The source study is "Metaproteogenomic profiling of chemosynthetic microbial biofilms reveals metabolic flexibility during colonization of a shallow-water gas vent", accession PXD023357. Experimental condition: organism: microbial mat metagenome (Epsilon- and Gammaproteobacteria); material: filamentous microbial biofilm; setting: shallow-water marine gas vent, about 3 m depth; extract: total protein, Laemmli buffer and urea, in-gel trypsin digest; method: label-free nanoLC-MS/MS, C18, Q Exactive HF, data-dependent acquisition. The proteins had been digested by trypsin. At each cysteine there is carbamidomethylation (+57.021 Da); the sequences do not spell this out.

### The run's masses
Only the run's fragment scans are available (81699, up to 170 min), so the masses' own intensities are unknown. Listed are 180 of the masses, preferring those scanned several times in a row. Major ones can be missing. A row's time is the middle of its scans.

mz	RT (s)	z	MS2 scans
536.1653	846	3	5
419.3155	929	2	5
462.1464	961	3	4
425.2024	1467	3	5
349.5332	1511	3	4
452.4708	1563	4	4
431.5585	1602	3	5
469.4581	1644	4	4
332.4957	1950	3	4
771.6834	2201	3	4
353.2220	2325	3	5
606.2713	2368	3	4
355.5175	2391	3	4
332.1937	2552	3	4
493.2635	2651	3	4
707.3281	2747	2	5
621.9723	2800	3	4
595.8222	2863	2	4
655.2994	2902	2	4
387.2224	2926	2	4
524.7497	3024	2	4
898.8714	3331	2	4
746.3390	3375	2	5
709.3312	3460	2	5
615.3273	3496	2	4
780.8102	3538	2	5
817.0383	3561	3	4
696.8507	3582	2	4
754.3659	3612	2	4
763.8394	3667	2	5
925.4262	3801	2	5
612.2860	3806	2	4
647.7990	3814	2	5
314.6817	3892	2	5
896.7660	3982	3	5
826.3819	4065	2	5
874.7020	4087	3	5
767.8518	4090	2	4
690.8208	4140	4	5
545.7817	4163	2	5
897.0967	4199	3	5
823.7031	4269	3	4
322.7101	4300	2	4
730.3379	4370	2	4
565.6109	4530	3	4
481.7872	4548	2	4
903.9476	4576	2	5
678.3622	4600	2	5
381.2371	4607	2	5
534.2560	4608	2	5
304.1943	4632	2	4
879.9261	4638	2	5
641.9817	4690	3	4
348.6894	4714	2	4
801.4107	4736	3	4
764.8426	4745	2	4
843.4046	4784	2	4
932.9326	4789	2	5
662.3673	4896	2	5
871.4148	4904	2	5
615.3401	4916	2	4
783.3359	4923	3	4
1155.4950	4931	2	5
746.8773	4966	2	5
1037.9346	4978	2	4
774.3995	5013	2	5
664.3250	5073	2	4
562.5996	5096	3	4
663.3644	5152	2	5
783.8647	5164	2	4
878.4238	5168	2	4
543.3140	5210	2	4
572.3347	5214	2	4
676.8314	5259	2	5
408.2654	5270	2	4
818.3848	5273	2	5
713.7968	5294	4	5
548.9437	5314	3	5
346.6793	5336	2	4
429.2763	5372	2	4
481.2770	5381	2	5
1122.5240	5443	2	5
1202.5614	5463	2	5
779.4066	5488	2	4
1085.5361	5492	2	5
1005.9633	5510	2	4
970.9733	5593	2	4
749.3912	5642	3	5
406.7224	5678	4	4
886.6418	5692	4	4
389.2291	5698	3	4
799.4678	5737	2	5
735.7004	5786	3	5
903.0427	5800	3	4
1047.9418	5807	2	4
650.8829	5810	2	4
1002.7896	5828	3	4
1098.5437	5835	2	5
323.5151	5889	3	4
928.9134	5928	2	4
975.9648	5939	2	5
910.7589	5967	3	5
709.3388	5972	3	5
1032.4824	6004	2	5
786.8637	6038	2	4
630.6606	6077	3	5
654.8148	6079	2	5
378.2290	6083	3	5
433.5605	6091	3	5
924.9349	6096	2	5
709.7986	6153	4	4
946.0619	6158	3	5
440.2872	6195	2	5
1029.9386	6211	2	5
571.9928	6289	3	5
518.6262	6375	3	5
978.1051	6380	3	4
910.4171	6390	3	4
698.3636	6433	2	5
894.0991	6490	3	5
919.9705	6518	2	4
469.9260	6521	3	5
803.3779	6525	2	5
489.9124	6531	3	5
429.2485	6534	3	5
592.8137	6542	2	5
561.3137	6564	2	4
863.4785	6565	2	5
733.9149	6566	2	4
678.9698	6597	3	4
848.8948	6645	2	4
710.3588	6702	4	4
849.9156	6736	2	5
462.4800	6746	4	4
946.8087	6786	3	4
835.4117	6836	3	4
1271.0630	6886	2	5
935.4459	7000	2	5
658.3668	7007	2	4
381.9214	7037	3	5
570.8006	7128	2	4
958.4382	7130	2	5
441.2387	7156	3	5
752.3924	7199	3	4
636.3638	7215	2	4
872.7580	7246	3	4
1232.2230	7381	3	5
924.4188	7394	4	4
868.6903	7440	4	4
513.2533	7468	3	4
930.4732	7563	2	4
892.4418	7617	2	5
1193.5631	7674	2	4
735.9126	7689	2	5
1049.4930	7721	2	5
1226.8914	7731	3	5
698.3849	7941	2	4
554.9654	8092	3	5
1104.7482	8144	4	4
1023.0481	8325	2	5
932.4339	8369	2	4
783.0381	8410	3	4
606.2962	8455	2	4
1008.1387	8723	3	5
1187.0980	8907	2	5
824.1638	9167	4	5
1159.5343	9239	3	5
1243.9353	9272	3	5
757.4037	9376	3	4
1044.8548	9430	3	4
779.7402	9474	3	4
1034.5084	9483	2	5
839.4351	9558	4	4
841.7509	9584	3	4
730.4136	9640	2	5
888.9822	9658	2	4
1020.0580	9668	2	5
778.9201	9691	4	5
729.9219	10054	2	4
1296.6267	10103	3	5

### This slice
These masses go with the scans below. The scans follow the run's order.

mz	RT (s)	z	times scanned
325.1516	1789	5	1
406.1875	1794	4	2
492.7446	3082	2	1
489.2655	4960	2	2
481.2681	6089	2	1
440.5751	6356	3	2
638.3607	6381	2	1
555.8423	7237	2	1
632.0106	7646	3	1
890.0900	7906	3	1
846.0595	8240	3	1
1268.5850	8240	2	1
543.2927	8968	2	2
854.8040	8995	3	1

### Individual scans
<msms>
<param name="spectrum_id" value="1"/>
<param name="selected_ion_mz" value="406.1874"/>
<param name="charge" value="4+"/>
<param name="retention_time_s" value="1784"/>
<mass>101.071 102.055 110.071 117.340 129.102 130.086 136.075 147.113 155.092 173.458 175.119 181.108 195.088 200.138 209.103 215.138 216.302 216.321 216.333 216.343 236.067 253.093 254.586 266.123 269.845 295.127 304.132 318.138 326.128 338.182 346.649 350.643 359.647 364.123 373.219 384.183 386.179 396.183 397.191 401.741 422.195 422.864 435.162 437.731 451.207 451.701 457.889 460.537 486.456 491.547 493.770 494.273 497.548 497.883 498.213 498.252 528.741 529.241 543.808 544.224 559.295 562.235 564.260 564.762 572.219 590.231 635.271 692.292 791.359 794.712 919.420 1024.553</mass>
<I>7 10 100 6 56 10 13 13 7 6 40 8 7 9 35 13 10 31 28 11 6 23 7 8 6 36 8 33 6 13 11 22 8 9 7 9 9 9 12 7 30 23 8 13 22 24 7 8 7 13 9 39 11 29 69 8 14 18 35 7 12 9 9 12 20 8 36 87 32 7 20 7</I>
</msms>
Identified fragments:
Q immonium 101.07
E immonium 102.06
H immonium 110.07
Y immonium 136.08
y1 175.12
HA-CO internal 181.11
GH internal 195.09
HA internal 209.10
a2 215.14
DH internal 253.09
HQ internal 266.12
y4(2+) 318.14
y2 338.18
y5(2+) 346.65
y6(2+) 396.18
y10(3+) 422.20
y7-NH3(2+) 451.70
y11(3+) 460.54
y3 498.21
y8(2+) 528.74
y9(2+) 564.26
y9(2+) M+1 564.76
y4 635.27
y5 692.29
y6 791.36
y7 919.42
Peptide candidates:
1) IEDHAHQVGHCYR (confidence 99%)

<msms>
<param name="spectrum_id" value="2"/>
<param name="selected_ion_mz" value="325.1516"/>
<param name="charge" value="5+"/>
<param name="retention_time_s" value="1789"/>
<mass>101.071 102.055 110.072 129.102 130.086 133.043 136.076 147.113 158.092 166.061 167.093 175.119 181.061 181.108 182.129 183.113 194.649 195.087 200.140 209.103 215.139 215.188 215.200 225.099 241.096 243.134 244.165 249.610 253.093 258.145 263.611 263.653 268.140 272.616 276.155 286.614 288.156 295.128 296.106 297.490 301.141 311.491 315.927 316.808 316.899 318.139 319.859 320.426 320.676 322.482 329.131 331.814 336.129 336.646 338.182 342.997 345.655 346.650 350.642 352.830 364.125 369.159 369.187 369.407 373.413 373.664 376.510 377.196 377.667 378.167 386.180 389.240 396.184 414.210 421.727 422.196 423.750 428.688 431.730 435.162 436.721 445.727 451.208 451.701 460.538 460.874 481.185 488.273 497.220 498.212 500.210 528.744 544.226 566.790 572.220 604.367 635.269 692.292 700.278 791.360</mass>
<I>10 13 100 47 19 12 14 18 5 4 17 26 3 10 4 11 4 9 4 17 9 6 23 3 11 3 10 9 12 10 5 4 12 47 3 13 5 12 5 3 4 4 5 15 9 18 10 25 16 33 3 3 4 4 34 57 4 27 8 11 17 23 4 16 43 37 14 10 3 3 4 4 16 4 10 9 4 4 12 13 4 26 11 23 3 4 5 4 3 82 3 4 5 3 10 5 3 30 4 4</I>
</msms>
The same neutral mass as scan 1, in a different charge state and at about the same time. Shared peaks include that scan's y4(2+), y5, y5(2+), y6, y6(2+), y8(2+), y10(3+) and y11(3+).
Identified fragments:
Q immonium 101.07
E immonium 102.06
H immonium 110.07
C(cam) immonium 133.04
Y immonium 136.08
y1-NH3 158.09
y1 175.12
a2 215.14
y3-NH3(2+) 241.10
b2 243.13
y3(2+) 249.61
y4(2+) 318.14
y2 338.18
y5(2+) 346.65
y8(3+) 352.83
y9(3+) 376.51
y6(2+) 396.18
y10(3+) 422.20
y7-NH3(2+) 451.70
y11(3+) 460.54
y11(3+) M+1 460.87
y3-NH3 481.19
y3 498.21
y8(2+) 528.74
y4 635.27
y5 692.29
y6 791.36
Peptide candidates:
1) IEDHAHQVGHCYR (confidence 99%)

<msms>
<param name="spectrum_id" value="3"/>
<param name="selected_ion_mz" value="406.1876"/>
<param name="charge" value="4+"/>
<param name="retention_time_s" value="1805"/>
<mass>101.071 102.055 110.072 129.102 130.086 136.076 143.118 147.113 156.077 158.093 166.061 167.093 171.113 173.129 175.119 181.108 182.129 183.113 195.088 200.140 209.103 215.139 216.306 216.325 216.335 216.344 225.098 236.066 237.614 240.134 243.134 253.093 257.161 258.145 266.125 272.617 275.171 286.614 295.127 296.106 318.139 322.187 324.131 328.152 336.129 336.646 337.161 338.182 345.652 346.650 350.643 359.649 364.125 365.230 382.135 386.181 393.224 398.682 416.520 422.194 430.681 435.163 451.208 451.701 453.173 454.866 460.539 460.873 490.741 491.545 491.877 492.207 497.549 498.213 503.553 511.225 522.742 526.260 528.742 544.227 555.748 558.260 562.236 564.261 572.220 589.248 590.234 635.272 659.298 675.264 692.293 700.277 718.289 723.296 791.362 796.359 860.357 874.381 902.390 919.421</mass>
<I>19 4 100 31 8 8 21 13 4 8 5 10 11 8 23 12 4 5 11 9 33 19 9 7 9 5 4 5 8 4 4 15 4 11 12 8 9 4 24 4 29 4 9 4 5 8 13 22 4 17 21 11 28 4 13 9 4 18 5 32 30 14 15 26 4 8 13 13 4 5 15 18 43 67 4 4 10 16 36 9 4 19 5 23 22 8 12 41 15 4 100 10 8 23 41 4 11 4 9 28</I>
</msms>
Same neutral mass as scan 2, in a different charge state and at about the same time. The peaks in common include scan 2's y4, y4(2+), y5, y5(2+), y6, y8(2+), y10(3+) and y11(3+).
Identified fragments:
Q immonium 101.07
E immonium 102.06
H immonium 110.07
Y immonium 136.08
y1-NH3 158.09
GH-CO internal 167.09
y1 175.12
HA-CO internal 181.11
GH internal 195.09
HA internal 209.10
a2 215.14
DH-CO internal 225.10
b2 243.13
DH internal 253.09
HQ internal 266.13
y4(2+) 318.14
DHA internal 324.13
AHQ internal 337.16
y2 338.18
y5(2+) 346.65
EDH-H2O internal 364.13
EDH internal 382.14
y10(3+) 422.19
y7-NH3(2+) 451.70
EDHA internal 453.17
y11(3+) 460.54
y11(3+) M+1 460.87
y3 498.21
y12(3+) 503.55
y8(2+) 528.74
y9-NH3(2+) 555.75
y9(2+) 564.26
y4 635.27
y5-NH3 675.26
y5 692.29
y6 791.36
y7-NH3 902.39
y7 919.42
Peptide candidates:
1) IEDHAHQVGHCYR (confidence 99%)

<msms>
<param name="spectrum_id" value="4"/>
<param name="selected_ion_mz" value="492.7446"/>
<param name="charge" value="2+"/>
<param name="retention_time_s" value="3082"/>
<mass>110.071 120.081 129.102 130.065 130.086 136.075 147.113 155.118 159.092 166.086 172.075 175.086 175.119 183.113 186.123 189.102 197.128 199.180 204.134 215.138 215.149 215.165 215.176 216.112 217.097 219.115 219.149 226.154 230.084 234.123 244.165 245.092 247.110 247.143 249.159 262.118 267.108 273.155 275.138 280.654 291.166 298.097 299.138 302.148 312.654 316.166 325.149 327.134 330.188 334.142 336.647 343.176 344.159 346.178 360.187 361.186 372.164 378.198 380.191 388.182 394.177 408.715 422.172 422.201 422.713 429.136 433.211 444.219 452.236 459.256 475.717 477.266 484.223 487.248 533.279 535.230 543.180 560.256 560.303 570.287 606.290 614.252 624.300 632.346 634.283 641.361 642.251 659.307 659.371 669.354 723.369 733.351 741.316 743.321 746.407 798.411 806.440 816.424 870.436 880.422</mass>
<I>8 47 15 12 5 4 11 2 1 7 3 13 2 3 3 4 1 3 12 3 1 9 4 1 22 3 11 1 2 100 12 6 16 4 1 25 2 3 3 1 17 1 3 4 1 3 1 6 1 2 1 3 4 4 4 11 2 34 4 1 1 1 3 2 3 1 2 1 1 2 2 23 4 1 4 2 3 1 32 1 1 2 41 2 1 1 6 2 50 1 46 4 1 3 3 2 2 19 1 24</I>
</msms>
Identified fragments:
F immonium 120.08
y1-H2O 129.10
y1-NH3 130.09
y1 147.11
y2-H2O 186.12
y2 204.13
VM[+15.9949]-CO internal 219.12
FV-CO internal 219.15
a2 234.12
b2-NH3 245.09
VM[+15.9949] internal 247.11
FV internal 247.14
b2 262.12
y3-H2O 273.16
y6-CH4SO(2+) 280.65
y3 291.17
y6(2+) 312.65
M[+15.9949]VS internal 334.14
b3-H2O 343.18
b3-NH3 344.16
VM[+15.9949]V internal 346.18
y4-H2O 360.19
b3 361.19
y4 378.20
FVM[+15.9949] internal 394.18
VM[+15.9949]VS internal 433.21
y5-H2O 459.26
y5 477.27
y6-CH4SO 560.30
y6-H2O 606.29
y6 624.30
y7-CH4SO 659.37
y7 723.37
y8-CH4SO 806.44
y8 870.44
Peptide candidates:
1) NFVM[+15.9949]VSSGK (confidence 99%)

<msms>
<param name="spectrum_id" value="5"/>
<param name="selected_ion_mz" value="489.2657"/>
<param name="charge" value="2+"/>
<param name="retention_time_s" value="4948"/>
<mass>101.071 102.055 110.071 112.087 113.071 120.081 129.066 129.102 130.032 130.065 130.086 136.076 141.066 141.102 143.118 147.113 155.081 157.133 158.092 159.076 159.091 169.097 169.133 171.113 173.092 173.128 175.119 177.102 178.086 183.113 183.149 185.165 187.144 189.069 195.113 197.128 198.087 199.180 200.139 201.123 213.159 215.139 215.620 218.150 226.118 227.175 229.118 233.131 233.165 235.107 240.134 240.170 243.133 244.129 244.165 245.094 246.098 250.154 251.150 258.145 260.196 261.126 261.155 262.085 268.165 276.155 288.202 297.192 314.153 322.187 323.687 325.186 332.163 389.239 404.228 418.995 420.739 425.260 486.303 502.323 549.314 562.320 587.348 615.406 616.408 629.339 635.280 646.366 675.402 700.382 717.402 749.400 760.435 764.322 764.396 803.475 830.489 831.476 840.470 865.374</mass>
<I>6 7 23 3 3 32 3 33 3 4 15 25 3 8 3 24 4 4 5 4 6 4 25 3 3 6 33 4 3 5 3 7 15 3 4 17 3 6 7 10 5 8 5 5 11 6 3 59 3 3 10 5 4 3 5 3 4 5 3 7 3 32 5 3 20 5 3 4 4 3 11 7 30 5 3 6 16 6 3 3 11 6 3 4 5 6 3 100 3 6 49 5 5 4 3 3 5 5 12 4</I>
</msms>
Identified fragments:
GA-CO internal 101.07
R-NH3 immonium 112.09
F immonium 120.08
GA internal 129.07
AP-CO internal 141.10
AV-CO internal 143.12
PG internal 155.08
y1-NH3 158.09
AP internal 169.10
AV internal 171.11
y1 175.12
b2-CH4SO 197.13
APG internal 226.12
a2 233.13
b2 261.13
b3-CH4SO 268.17
b3-H2O 314.15
y2 322.19
y6(2+) 323.69
PGAV internal 325.19
b3 332.16
y3-NH3 404.23
y5 549.31
y6-NH3 629.34
y6 646.37
y7-NH3 700.38
y7 717.40
y8 830.49
Peptide candidates:
1) M[+15.9949]IAPGAVFR (confidence 99%)

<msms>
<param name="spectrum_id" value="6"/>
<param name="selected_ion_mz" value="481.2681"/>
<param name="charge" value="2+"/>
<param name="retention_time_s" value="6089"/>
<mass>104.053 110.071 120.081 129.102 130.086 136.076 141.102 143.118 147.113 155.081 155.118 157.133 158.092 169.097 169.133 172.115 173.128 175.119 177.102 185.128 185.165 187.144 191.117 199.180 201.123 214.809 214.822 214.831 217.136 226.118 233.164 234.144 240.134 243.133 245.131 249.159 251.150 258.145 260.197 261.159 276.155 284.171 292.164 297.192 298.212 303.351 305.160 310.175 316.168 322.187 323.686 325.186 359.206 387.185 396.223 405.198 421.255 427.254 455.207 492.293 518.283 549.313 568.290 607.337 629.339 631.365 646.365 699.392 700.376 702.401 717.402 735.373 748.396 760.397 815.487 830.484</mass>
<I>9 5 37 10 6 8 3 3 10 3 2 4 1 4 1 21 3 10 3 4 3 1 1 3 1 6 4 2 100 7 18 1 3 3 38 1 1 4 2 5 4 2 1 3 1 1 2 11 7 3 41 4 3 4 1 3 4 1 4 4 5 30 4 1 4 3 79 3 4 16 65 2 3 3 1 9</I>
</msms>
Compared with scan 5, the neutral mass is about 16.00 Da lighter. Shared peaks include that scan's y1, y2, y5, y6, y6(2+), y7 and y8. Moved by the same mass: scan 5's b2 to 245.13, b3 to 316.17.
Identified fragments:
M immonium 104.05
F immonium 120.08
AP-CO internal 141.10
PG internal 155.08
IA-CO internal 157.13
y1-NH3 158.09
AP internal 169.10
y1 175.12
IA internal 185.13
a2 217.14
APG internal 226.12
b2 245.13
y2-NH3 305.16
b3 316.17
y2 322.19
y6(2+) 323.69
PGAV internal 325.19
y7(2+) 359.21
y3 421.26
y4 492.29
y5 549.31
y6-NH3 629.34
y6 646.37
y7-NH3 700.38
y7 717.40
y8 830.48
Peptide candidates:
1) MIAPGAVFR (confidence 99%)

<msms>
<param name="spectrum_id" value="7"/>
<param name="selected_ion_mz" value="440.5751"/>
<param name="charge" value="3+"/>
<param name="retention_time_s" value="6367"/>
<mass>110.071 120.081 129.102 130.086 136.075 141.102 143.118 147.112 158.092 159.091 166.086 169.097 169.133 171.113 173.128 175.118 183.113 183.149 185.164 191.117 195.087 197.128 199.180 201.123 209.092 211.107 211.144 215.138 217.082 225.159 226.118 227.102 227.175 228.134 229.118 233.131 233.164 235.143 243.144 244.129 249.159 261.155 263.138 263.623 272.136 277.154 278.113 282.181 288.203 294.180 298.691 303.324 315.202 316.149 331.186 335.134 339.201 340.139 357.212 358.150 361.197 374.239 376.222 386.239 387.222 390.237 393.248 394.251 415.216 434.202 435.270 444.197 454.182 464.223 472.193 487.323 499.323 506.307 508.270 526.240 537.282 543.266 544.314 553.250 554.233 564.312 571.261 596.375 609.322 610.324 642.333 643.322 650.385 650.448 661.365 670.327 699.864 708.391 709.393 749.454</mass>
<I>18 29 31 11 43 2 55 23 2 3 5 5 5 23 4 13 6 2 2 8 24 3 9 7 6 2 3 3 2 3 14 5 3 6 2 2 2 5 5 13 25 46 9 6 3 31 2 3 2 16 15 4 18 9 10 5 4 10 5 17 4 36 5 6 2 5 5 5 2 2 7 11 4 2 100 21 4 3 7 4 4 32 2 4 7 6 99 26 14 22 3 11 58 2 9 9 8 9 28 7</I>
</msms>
Identified fragments:
H immonium 110.07
y1-H2O 129.10
y1-NH3 130.09
Y immonium 136.08
y1 147.11
b2 195.09
LL-CO internal 199.18
LL internal 227.18
LN internal 228.13
VY-CO internal 235.14
y2-H2O 243.14
y2-NH3 244.13
YL-CO internal 249.16
y2 261.16
VY internal 263.14
YL internal 277.15
YN internal 278.11
GYN internal 335.13
b3-H2O 340.14
y3-NH3 357.21
b3 358.15
y3 374.24
VYL internal 376.22
YLL internal 390.24
GYNV internal 434.20
a4 444.20
b4-H2O 454.18
b4 472.19
y4 487.32
a5 543.27
b5-H2O 553.25
b5-NH3 554.23
b5 571.26
a6 642.33
y5 650.39
b6 670.33
y6 749.45
Peptide candidates:
1) HGYNVVYLLNK (confidence 99%)

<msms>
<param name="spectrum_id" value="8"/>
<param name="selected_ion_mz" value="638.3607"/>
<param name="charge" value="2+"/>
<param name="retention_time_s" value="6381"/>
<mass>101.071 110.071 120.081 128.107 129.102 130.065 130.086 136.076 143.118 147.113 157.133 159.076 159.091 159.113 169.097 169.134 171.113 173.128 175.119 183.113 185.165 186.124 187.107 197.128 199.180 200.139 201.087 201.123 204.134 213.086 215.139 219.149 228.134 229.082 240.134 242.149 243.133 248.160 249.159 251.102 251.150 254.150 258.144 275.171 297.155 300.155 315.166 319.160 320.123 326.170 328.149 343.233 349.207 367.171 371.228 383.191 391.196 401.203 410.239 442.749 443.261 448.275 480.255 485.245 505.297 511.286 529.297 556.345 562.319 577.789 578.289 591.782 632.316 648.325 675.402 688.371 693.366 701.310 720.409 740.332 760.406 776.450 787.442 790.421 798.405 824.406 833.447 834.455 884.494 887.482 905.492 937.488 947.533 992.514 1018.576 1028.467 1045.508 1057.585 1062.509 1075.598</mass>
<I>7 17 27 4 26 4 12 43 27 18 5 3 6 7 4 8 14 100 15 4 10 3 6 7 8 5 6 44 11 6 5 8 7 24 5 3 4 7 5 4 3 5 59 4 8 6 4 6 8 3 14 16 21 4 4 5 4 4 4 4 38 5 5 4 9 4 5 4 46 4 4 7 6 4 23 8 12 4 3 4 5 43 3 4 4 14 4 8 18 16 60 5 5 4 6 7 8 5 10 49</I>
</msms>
Identified fragments:
y1-H2O 129.10
y1-NH3 130.09
LG-CO internal 143.12
y1 147.11
LG internal 171.11
a2 173.13
b2-H2O 183.11
TL-H2O internal 197.13
b2 201.12
TL internal 215.14
LGG internal 228.13
b3-H2O 240.13
IE internal 243.13
y2 248.16
b3 258.14
GIE internal 300.16
GGVT internal 315.17
a4 343.23
y3 349.21
b4 371.23
GIET internal 401.20
y4 448.28
y5 505.30
y11-H2O(2+) 529.30
y6 562.32
y7 675.40
y8 776.45
y9-H2O 887.48
y9 905.49
y10 1018.58
y11-H2O 1057.59
y11 1075.60
Peptide candidates:
1) SLGIETLGGVTTK (confidence 99%)

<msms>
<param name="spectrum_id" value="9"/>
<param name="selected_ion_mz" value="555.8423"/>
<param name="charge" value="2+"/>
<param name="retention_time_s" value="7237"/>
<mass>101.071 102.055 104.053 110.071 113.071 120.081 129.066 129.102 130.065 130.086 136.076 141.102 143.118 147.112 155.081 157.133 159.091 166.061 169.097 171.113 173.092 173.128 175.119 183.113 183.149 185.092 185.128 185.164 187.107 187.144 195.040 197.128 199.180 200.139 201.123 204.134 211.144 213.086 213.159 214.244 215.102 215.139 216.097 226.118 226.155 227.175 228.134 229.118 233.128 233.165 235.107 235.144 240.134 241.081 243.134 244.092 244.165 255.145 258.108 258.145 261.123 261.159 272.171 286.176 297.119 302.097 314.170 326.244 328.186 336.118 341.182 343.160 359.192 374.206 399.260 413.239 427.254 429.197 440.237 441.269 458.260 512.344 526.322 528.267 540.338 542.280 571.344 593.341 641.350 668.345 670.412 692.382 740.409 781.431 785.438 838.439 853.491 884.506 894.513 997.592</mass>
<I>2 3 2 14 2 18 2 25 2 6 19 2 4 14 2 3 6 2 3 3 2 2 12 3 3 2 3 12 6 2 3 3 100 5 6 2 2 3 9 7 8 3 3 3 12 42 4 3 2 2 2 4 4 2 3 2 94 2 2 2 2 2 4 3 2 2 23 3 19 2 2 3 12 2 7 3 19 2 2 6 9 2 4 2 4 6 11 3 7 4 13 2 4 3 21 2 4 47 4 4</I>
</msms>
Identified fragments:
y1-H2O 129.10
y1-NH3 130.09
y1 147.11
DP-CO internal 185.09
IV-CO internal 185.16
VD-CO internal 187.11
a2 199.18
DP internal 213.09
IV internal 213.16
VD internal 215.10
y2-H2O 226.16
b2 227.18
y2 244.17
y5(2+) 286.18
VDV internal 314.17
b3 326.24
IVD internal 328.19
y3-H2O 341.18
y3 359.19
IVDV internal 427.25
b4 441.27
y4 458.26
a5 512.34
b5 540.34
y5 571.34
y6 670.41
y7 785.44
y8 884.51
y9 997.59
Peptide candidates:
1) IIVDVLVDPK (confidence 99%)

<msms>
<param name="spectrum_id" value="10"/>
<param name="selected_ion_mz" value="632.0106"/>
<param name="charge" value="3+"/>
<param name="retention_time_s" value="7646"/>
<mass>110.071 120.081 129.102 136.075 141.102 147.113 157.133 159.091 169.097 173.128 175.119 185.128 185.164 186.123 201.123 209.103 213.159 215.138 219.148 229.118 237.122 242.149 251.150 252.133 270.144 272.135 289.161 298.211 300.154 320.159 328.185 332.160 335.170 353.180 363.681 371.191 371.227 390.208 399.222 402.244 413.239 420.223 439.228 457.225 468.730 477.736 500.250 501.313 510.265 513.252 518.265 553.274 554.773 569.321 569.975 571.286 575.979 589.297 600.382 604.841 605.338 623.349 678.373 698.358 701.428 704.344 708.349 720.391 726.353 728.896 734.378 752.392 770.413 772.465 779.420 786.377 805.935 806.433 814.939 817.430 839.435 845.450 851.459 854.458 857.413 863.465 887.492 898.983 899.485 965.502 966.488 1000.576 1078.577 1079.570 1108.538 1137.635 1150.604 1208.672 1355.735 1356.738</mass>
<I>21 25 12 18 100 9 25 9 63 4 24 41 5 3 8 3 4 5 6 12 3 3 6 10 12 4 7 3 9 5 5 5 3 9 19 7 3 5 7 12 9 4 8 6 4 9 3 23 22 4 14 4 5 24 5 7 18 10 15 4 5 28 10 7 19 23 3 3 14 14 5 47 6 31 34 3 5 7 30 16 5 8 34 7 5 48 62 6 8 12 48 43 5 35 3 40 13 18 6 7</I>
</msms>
Identified fragments:
H immonium 110.07
F immonium 120.08
a2 141.10
b2 169.10
TV-CO internal 173.13
y1 175.12
VL-CO internal 185.16
TV internal 201.12
AH internal 209.10
VL internal 213.16
LD internal 229.12
HL internal 251.15
PAT-H2O internal 252.13
PAT internal 270.14
y2-NH3 272.14
y2 289.16
LDA internal 300.15
TFA internal 320.16
PATT internal 371.19
ATVV internal 371.23
y3 402.24
b5-H2O 420.22
y4 501.31
y10(2+) 569.32
y16(3+) 575.98
PATTFA internal 589.30
y5 600.38
y11(2+) 604.84
y11(2+) M+1 605.34
y12(2+) 678.37
y6 701.43
y13(2+) 728.90
y14-H2O(2+) 770.41
y7 772.47
y14(2+) 779.42
y15-H2O(2+) 805.94
y15-NH3(2+) 806.43
y15(2+) 814.94
y16-H2O(2+) 854.46
y16(2+) 863.47
y8 887.49
y17(2+) 898.98
y17(2+) M+1 899.49
y9 1000.58
y10 1137.64
y11 1208.67
y12 1355.74
y12 M+1 1356.74
Peptide candidates:
1) PAPATTFAHLDATVVLNR (confidence 99%)

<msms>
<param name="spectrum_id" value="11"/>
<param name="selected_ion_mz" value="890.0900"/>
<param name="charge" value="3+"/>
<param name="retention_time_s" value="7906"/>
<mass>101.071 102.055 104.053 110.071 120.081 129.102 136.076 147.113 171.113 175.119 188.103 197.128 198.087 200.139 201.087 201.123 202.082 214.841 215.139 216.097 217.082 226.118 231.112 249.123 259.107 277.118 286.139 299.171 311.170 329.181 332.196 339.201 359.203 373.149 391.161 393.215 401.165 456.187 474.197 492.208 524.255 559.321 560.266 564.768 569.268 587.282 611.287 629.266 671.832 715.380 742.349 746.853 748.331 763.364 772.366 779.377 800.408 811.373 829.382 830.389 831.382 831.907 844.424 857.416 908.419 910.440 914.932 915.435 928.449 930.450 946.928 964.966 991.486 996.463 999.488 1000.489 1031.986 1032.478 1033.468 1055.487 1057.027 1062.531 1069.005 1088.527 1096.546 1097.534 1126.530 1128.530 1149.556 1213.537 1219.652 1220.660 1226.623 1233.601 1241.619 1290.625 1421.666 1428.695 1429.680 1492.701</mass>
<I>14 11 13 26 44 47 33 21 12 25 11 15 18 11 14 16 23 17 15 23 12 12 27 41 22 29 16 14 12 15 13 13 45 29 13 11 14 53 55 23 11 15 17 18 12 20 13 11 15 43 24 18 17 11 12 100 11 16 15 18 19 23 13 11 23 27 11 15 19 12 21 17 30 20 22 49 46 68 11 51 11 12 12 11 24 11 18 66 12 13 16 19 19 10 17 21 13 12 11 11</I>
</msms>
Identified fragments:
Q immonium 101.07
E immonium 102.06
M immonium 104.05
H immonium 110.07
F immonium 120.08
y1-H2O 129.10
Y immonium 136.08
y1 147.11
b10(2+) 564.77
b5 629.27
b12(2+) 671.83
b6 742.35
y7-NH3 748.33
b7-H2O 811.37
b7 829.38
b8-H2O 910.44
b8 928.45
b9 999.49
b10 1128.53
b11 1241.62
Peptide candidates:
1) AYHEQLSVAEITN[+0.9840]AVFEPASMMTK (confidence 75%)

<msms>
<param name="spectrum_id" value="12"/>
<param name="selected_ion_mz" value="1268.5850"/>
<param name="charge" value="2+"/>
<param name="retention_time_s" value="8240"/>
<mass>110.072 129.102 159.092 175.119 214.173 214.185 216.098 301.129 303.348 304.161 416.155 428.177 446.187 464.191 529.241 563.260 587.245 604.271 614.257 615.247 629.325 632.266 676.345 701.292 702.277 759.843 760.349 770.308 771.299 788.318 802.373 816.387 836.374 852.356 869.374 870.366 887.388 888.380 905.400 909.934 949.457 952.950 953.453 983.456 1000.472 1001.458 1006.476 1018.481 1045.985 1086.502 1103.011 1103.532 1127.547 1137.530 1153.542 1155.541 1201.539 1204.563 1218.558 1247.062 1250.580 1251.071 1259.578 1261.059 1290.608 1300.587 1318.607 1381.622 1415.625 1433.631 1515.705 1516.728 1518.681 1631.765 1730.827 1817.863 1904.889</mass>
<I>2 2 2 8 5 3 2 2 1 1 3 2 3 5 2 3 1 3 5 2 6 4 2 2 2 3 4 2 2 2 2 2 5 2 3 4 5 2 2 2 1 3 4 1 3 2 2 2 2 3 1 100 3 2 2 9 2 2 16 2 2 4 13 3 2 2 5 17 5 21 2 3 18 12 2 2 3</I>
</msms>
Identified fragments:
H immonium 110.07
W immonium 159.09
y1 175.12
TN internal 216.10
NW internal 301.13
y2 304.16
HYD internal 416.16
b4-H2O 428.18
b4 446.19
y3 464.19
LHYD internal 529.24
y4 563.26
a5 604.27
b5-H2O 614.26
b5 632.27
y5 676.35
b6-H2O 701.29
b6-NH3 702.28
y12(2+) 759.84
y12(2+) M+1 760.35
b7-H2O 788.32
y13(2+) 816.39
y6 836.37
b8-H2O 887.39
b8-NH3 888.38
b8 905.40
y7 949.46
y16(2+) 952.95
y16(2+) M+1 953.45
b9-H2O 1000.47
b9-NH3 1001.46
y8 1006.48
b9 1018.48
y17(2+) 1045.99
y9-NH3 1086.50
y18(2+) 1103.01
y9 1103.53
a10 1127.55
b10-H2O 1137.53
y19(2+) 1153.54
b10 1155.54
y10-NH3 1201.54
y10 1218.56
prec-H2O(2+) 1259.58
a11 1290.61
b11-H2O 1300.59
b11 1318.61
y11 1381.62
b12-H2O 1415.63
b12 1433.63
y12 1518.68
y13 1631.77
y14 1730.83
y15 1817.86
y16 1904.89
Peptide candidates:
1) ETTNWSSVLHYDPGLCIVCER (confidence 99%)

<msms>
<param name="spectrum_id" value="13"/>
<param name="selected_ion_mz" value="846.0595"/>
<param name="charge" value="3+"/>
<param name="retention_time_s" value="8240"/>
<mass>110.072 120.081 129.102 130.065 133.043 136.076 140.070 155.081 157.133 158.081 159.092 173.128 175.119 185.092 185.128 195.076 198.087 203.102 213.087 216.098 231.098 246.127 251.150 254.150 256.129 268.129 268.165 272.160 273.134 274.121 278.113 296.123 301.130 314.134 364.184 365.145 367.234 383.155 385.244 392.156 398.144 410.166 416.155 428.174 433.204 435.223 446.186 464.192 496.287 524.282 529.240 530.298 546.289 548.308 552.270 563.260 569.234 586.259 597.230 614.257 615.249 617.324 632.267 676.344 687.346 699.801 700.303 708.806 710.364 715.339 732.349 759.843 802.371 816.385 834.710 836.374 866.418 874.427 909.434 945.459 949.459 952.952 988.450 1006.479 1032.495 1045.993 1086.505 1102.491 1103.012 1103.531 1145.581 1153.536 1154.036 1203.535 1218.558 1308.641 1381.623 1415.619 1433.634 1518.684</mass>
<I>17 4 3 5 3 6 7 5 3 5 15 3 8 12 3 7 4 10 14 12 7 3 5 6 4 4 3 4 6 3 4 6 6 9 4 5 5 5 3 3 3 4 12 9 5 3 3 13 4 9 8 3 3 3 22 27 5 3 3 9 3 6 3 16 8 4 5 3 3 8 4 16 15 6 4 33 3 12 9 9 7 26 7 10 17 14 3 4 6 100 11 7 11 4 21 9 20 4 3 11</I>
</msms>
The same neutral mass as scan 12, at another charge and at about the same time. Recurring here: that scan's y11, y12, y12(2+), y13(2+), y16(2+), y17(2+), y18(2+) and y19(2+).
Identified fragments:
H immonium 110.07
C(cam) immonium 133.04
Y immonium 136.08
PG internal 155.08
W immonium 159.09
y1 175.12
TN-H2O internal 198.09
a2 203.10
b2-H2O 213.09
TN internal 216.10
b2 231.10
LC-CO internal 246.13
LH internal 251.15
PGL internal 268.17
NW-CO internal 273.13
LC internal 274.12
NW internal 301.13
b3-H2O 314.13
HYD internal 416.16
b4-H2O 428.17
b4 446.19
y3 464.19
LHYD internal 529.24
y9(2+) 552.27
y4 563.26
b5-H2O 614.26
b5 632.27
y5 676.34
b12-NH3(2+) 708.81
y12(2+) 759.84
y13(2+) 816.39
y6 836.37
y15(2+) 909.43
y7 949.46
y16(2+) 952.95
y8 1006.48
y17(2+) 1045.99
y9-NH3 1086.51
y18(2+) 1103.01
y9 1103.53
y19(2+) 1153.54
y19(2+) M+1 1154.04
y10 1218.56
y11 1381.62
b12-H2O 1415.62
b12 1433.63
y12 1518.68
Peptide candidates:
1) ETTNWSSVLHYDPGLCIVCER (confidence 99%)

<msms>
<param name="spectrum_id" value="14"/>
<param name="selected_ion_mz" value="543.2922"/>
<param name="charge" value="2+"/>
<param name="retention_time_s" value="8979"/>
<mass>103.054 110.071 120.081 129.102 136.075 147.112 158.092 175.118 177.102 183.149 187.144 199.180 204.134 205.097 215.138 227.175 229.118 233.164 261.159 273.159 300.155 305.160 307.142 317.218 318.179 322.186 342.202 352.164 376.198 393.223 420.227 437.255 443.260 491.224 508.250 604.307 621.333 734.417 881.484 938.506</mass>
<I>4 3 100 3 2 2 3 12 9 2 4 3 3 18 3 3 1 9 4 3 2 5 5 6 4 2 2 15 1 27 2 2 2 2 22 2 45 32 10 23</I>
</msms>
Identified fragments:
F immonium 120.08
y1-NH3 158.09
y1 175.12
a2 177.10
LL-CO internal 199.18
b2 205.10
LL internal 227.18
LD internal 229.12
FL-CO internal 233.16
FL internal 261.16
LDA internal 300.16
y2-NH3 305.16
GFL internal 318.18
y2 322.19
LLD internal 342.20
b3 352.16
y3-NH3 376.20
y3 393.22
y4-NH3 491.22
y4 508.25
y5-NH3 604.31
y5 621.33
y6 734.42
y7 881.48
y8 938.51
Peptide candidates:
1) FGFLLDAFR (confidence 99%)

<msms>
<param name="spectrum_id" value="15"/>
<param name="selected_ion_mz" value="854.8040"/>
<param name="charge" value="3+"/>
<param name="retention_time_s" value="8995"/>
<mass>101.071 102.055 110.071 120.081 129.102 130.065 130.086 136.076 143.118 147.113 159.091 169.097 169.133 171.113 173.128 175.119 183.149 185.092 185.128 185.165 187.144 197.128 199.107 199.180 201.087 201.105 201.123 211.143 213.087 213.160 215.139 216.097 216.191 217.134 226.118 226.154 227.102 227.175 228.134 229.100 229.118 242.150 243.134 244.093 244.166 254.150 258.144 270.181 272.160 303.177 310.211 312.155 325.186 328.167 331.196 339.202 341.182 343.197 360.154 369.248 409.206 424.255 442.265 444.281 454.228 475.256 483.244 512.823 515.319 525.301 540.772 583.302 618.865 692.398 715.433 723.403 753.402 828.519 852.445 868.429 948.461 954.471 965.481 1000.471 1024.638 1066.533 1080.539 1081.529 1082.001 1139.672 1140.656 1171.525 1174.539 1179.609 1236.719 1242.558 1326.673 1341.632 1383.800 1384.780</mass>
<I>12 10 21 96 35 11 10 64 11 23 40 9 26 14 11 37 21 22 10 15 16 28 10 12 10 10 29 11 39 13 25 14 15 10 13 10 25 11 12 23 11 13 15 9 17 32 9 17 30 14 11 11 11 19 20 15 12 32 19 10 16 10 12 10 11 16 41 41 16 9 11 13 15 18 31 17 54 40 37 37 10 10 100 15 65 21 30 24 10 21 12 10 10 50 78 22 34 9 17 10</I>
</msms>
Identified fragments:
E immonium 102.06
F immonium 120.08
y1-H2O 129.10
y1-NH3 130.09
y1 147.11
a2 185.09
b2 213.09
y2-H2O 226.15
y2 244.17
SIA-H2O internal 254.15
SIA internal 272.16
PVI internal 310.21
DPV internal 312.16
PMV internal 328.17
b3 341.18
FPD internal 360.15
PDPV internal 409.21
y4 444.28
b9(2+) 475.26
y10(2+) 512.82
y5 515.32
b10(2+) 540.77
y12(2+) 618.87
y13(2+) 692.40
y7 715.43
b7 723.40
y8 828.52
b8 852.45
y10 1024.64
b10 1080.54
y11 1139.67
b11 1179.61
y12 1236.72
b12 1326.67
y13 1383.80
Peptide candidates:
1) PDKPATLEPMVFPDPVISIAVTPK (confidence 99%)

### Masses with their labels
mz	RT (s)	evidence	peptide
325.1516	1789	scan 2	IEDHAHQVGHCYR
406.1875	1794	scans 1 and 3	IEDHAHQVGHCYR
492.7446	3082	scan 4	NFVM[+15.9949]VSSGK
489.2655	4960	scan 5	M[+15.9949]IAPGAVFR
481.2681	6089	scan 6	MIAPGAVFR
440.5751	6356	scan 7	HGYNVVYLLNK
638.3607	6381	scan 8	SLGIETLGGVTTK
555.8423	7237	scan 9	IIVDVLVDPK
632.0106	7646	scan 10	PAPATTFAHLDATVVLNR
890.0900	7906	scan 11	AYHEQLSVAEITN[+0.9840]AVFEPASMMTK (uncertain)
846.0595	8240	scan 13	ETTNWSSVLHYDPGLCIVCER
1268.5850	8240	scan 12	ETTNWSSVLHYDPGLCIVCER
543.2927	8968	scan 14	FGFLLDAFR
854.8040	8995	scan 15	PDKPATLEPMVFPDPVISIAVTPK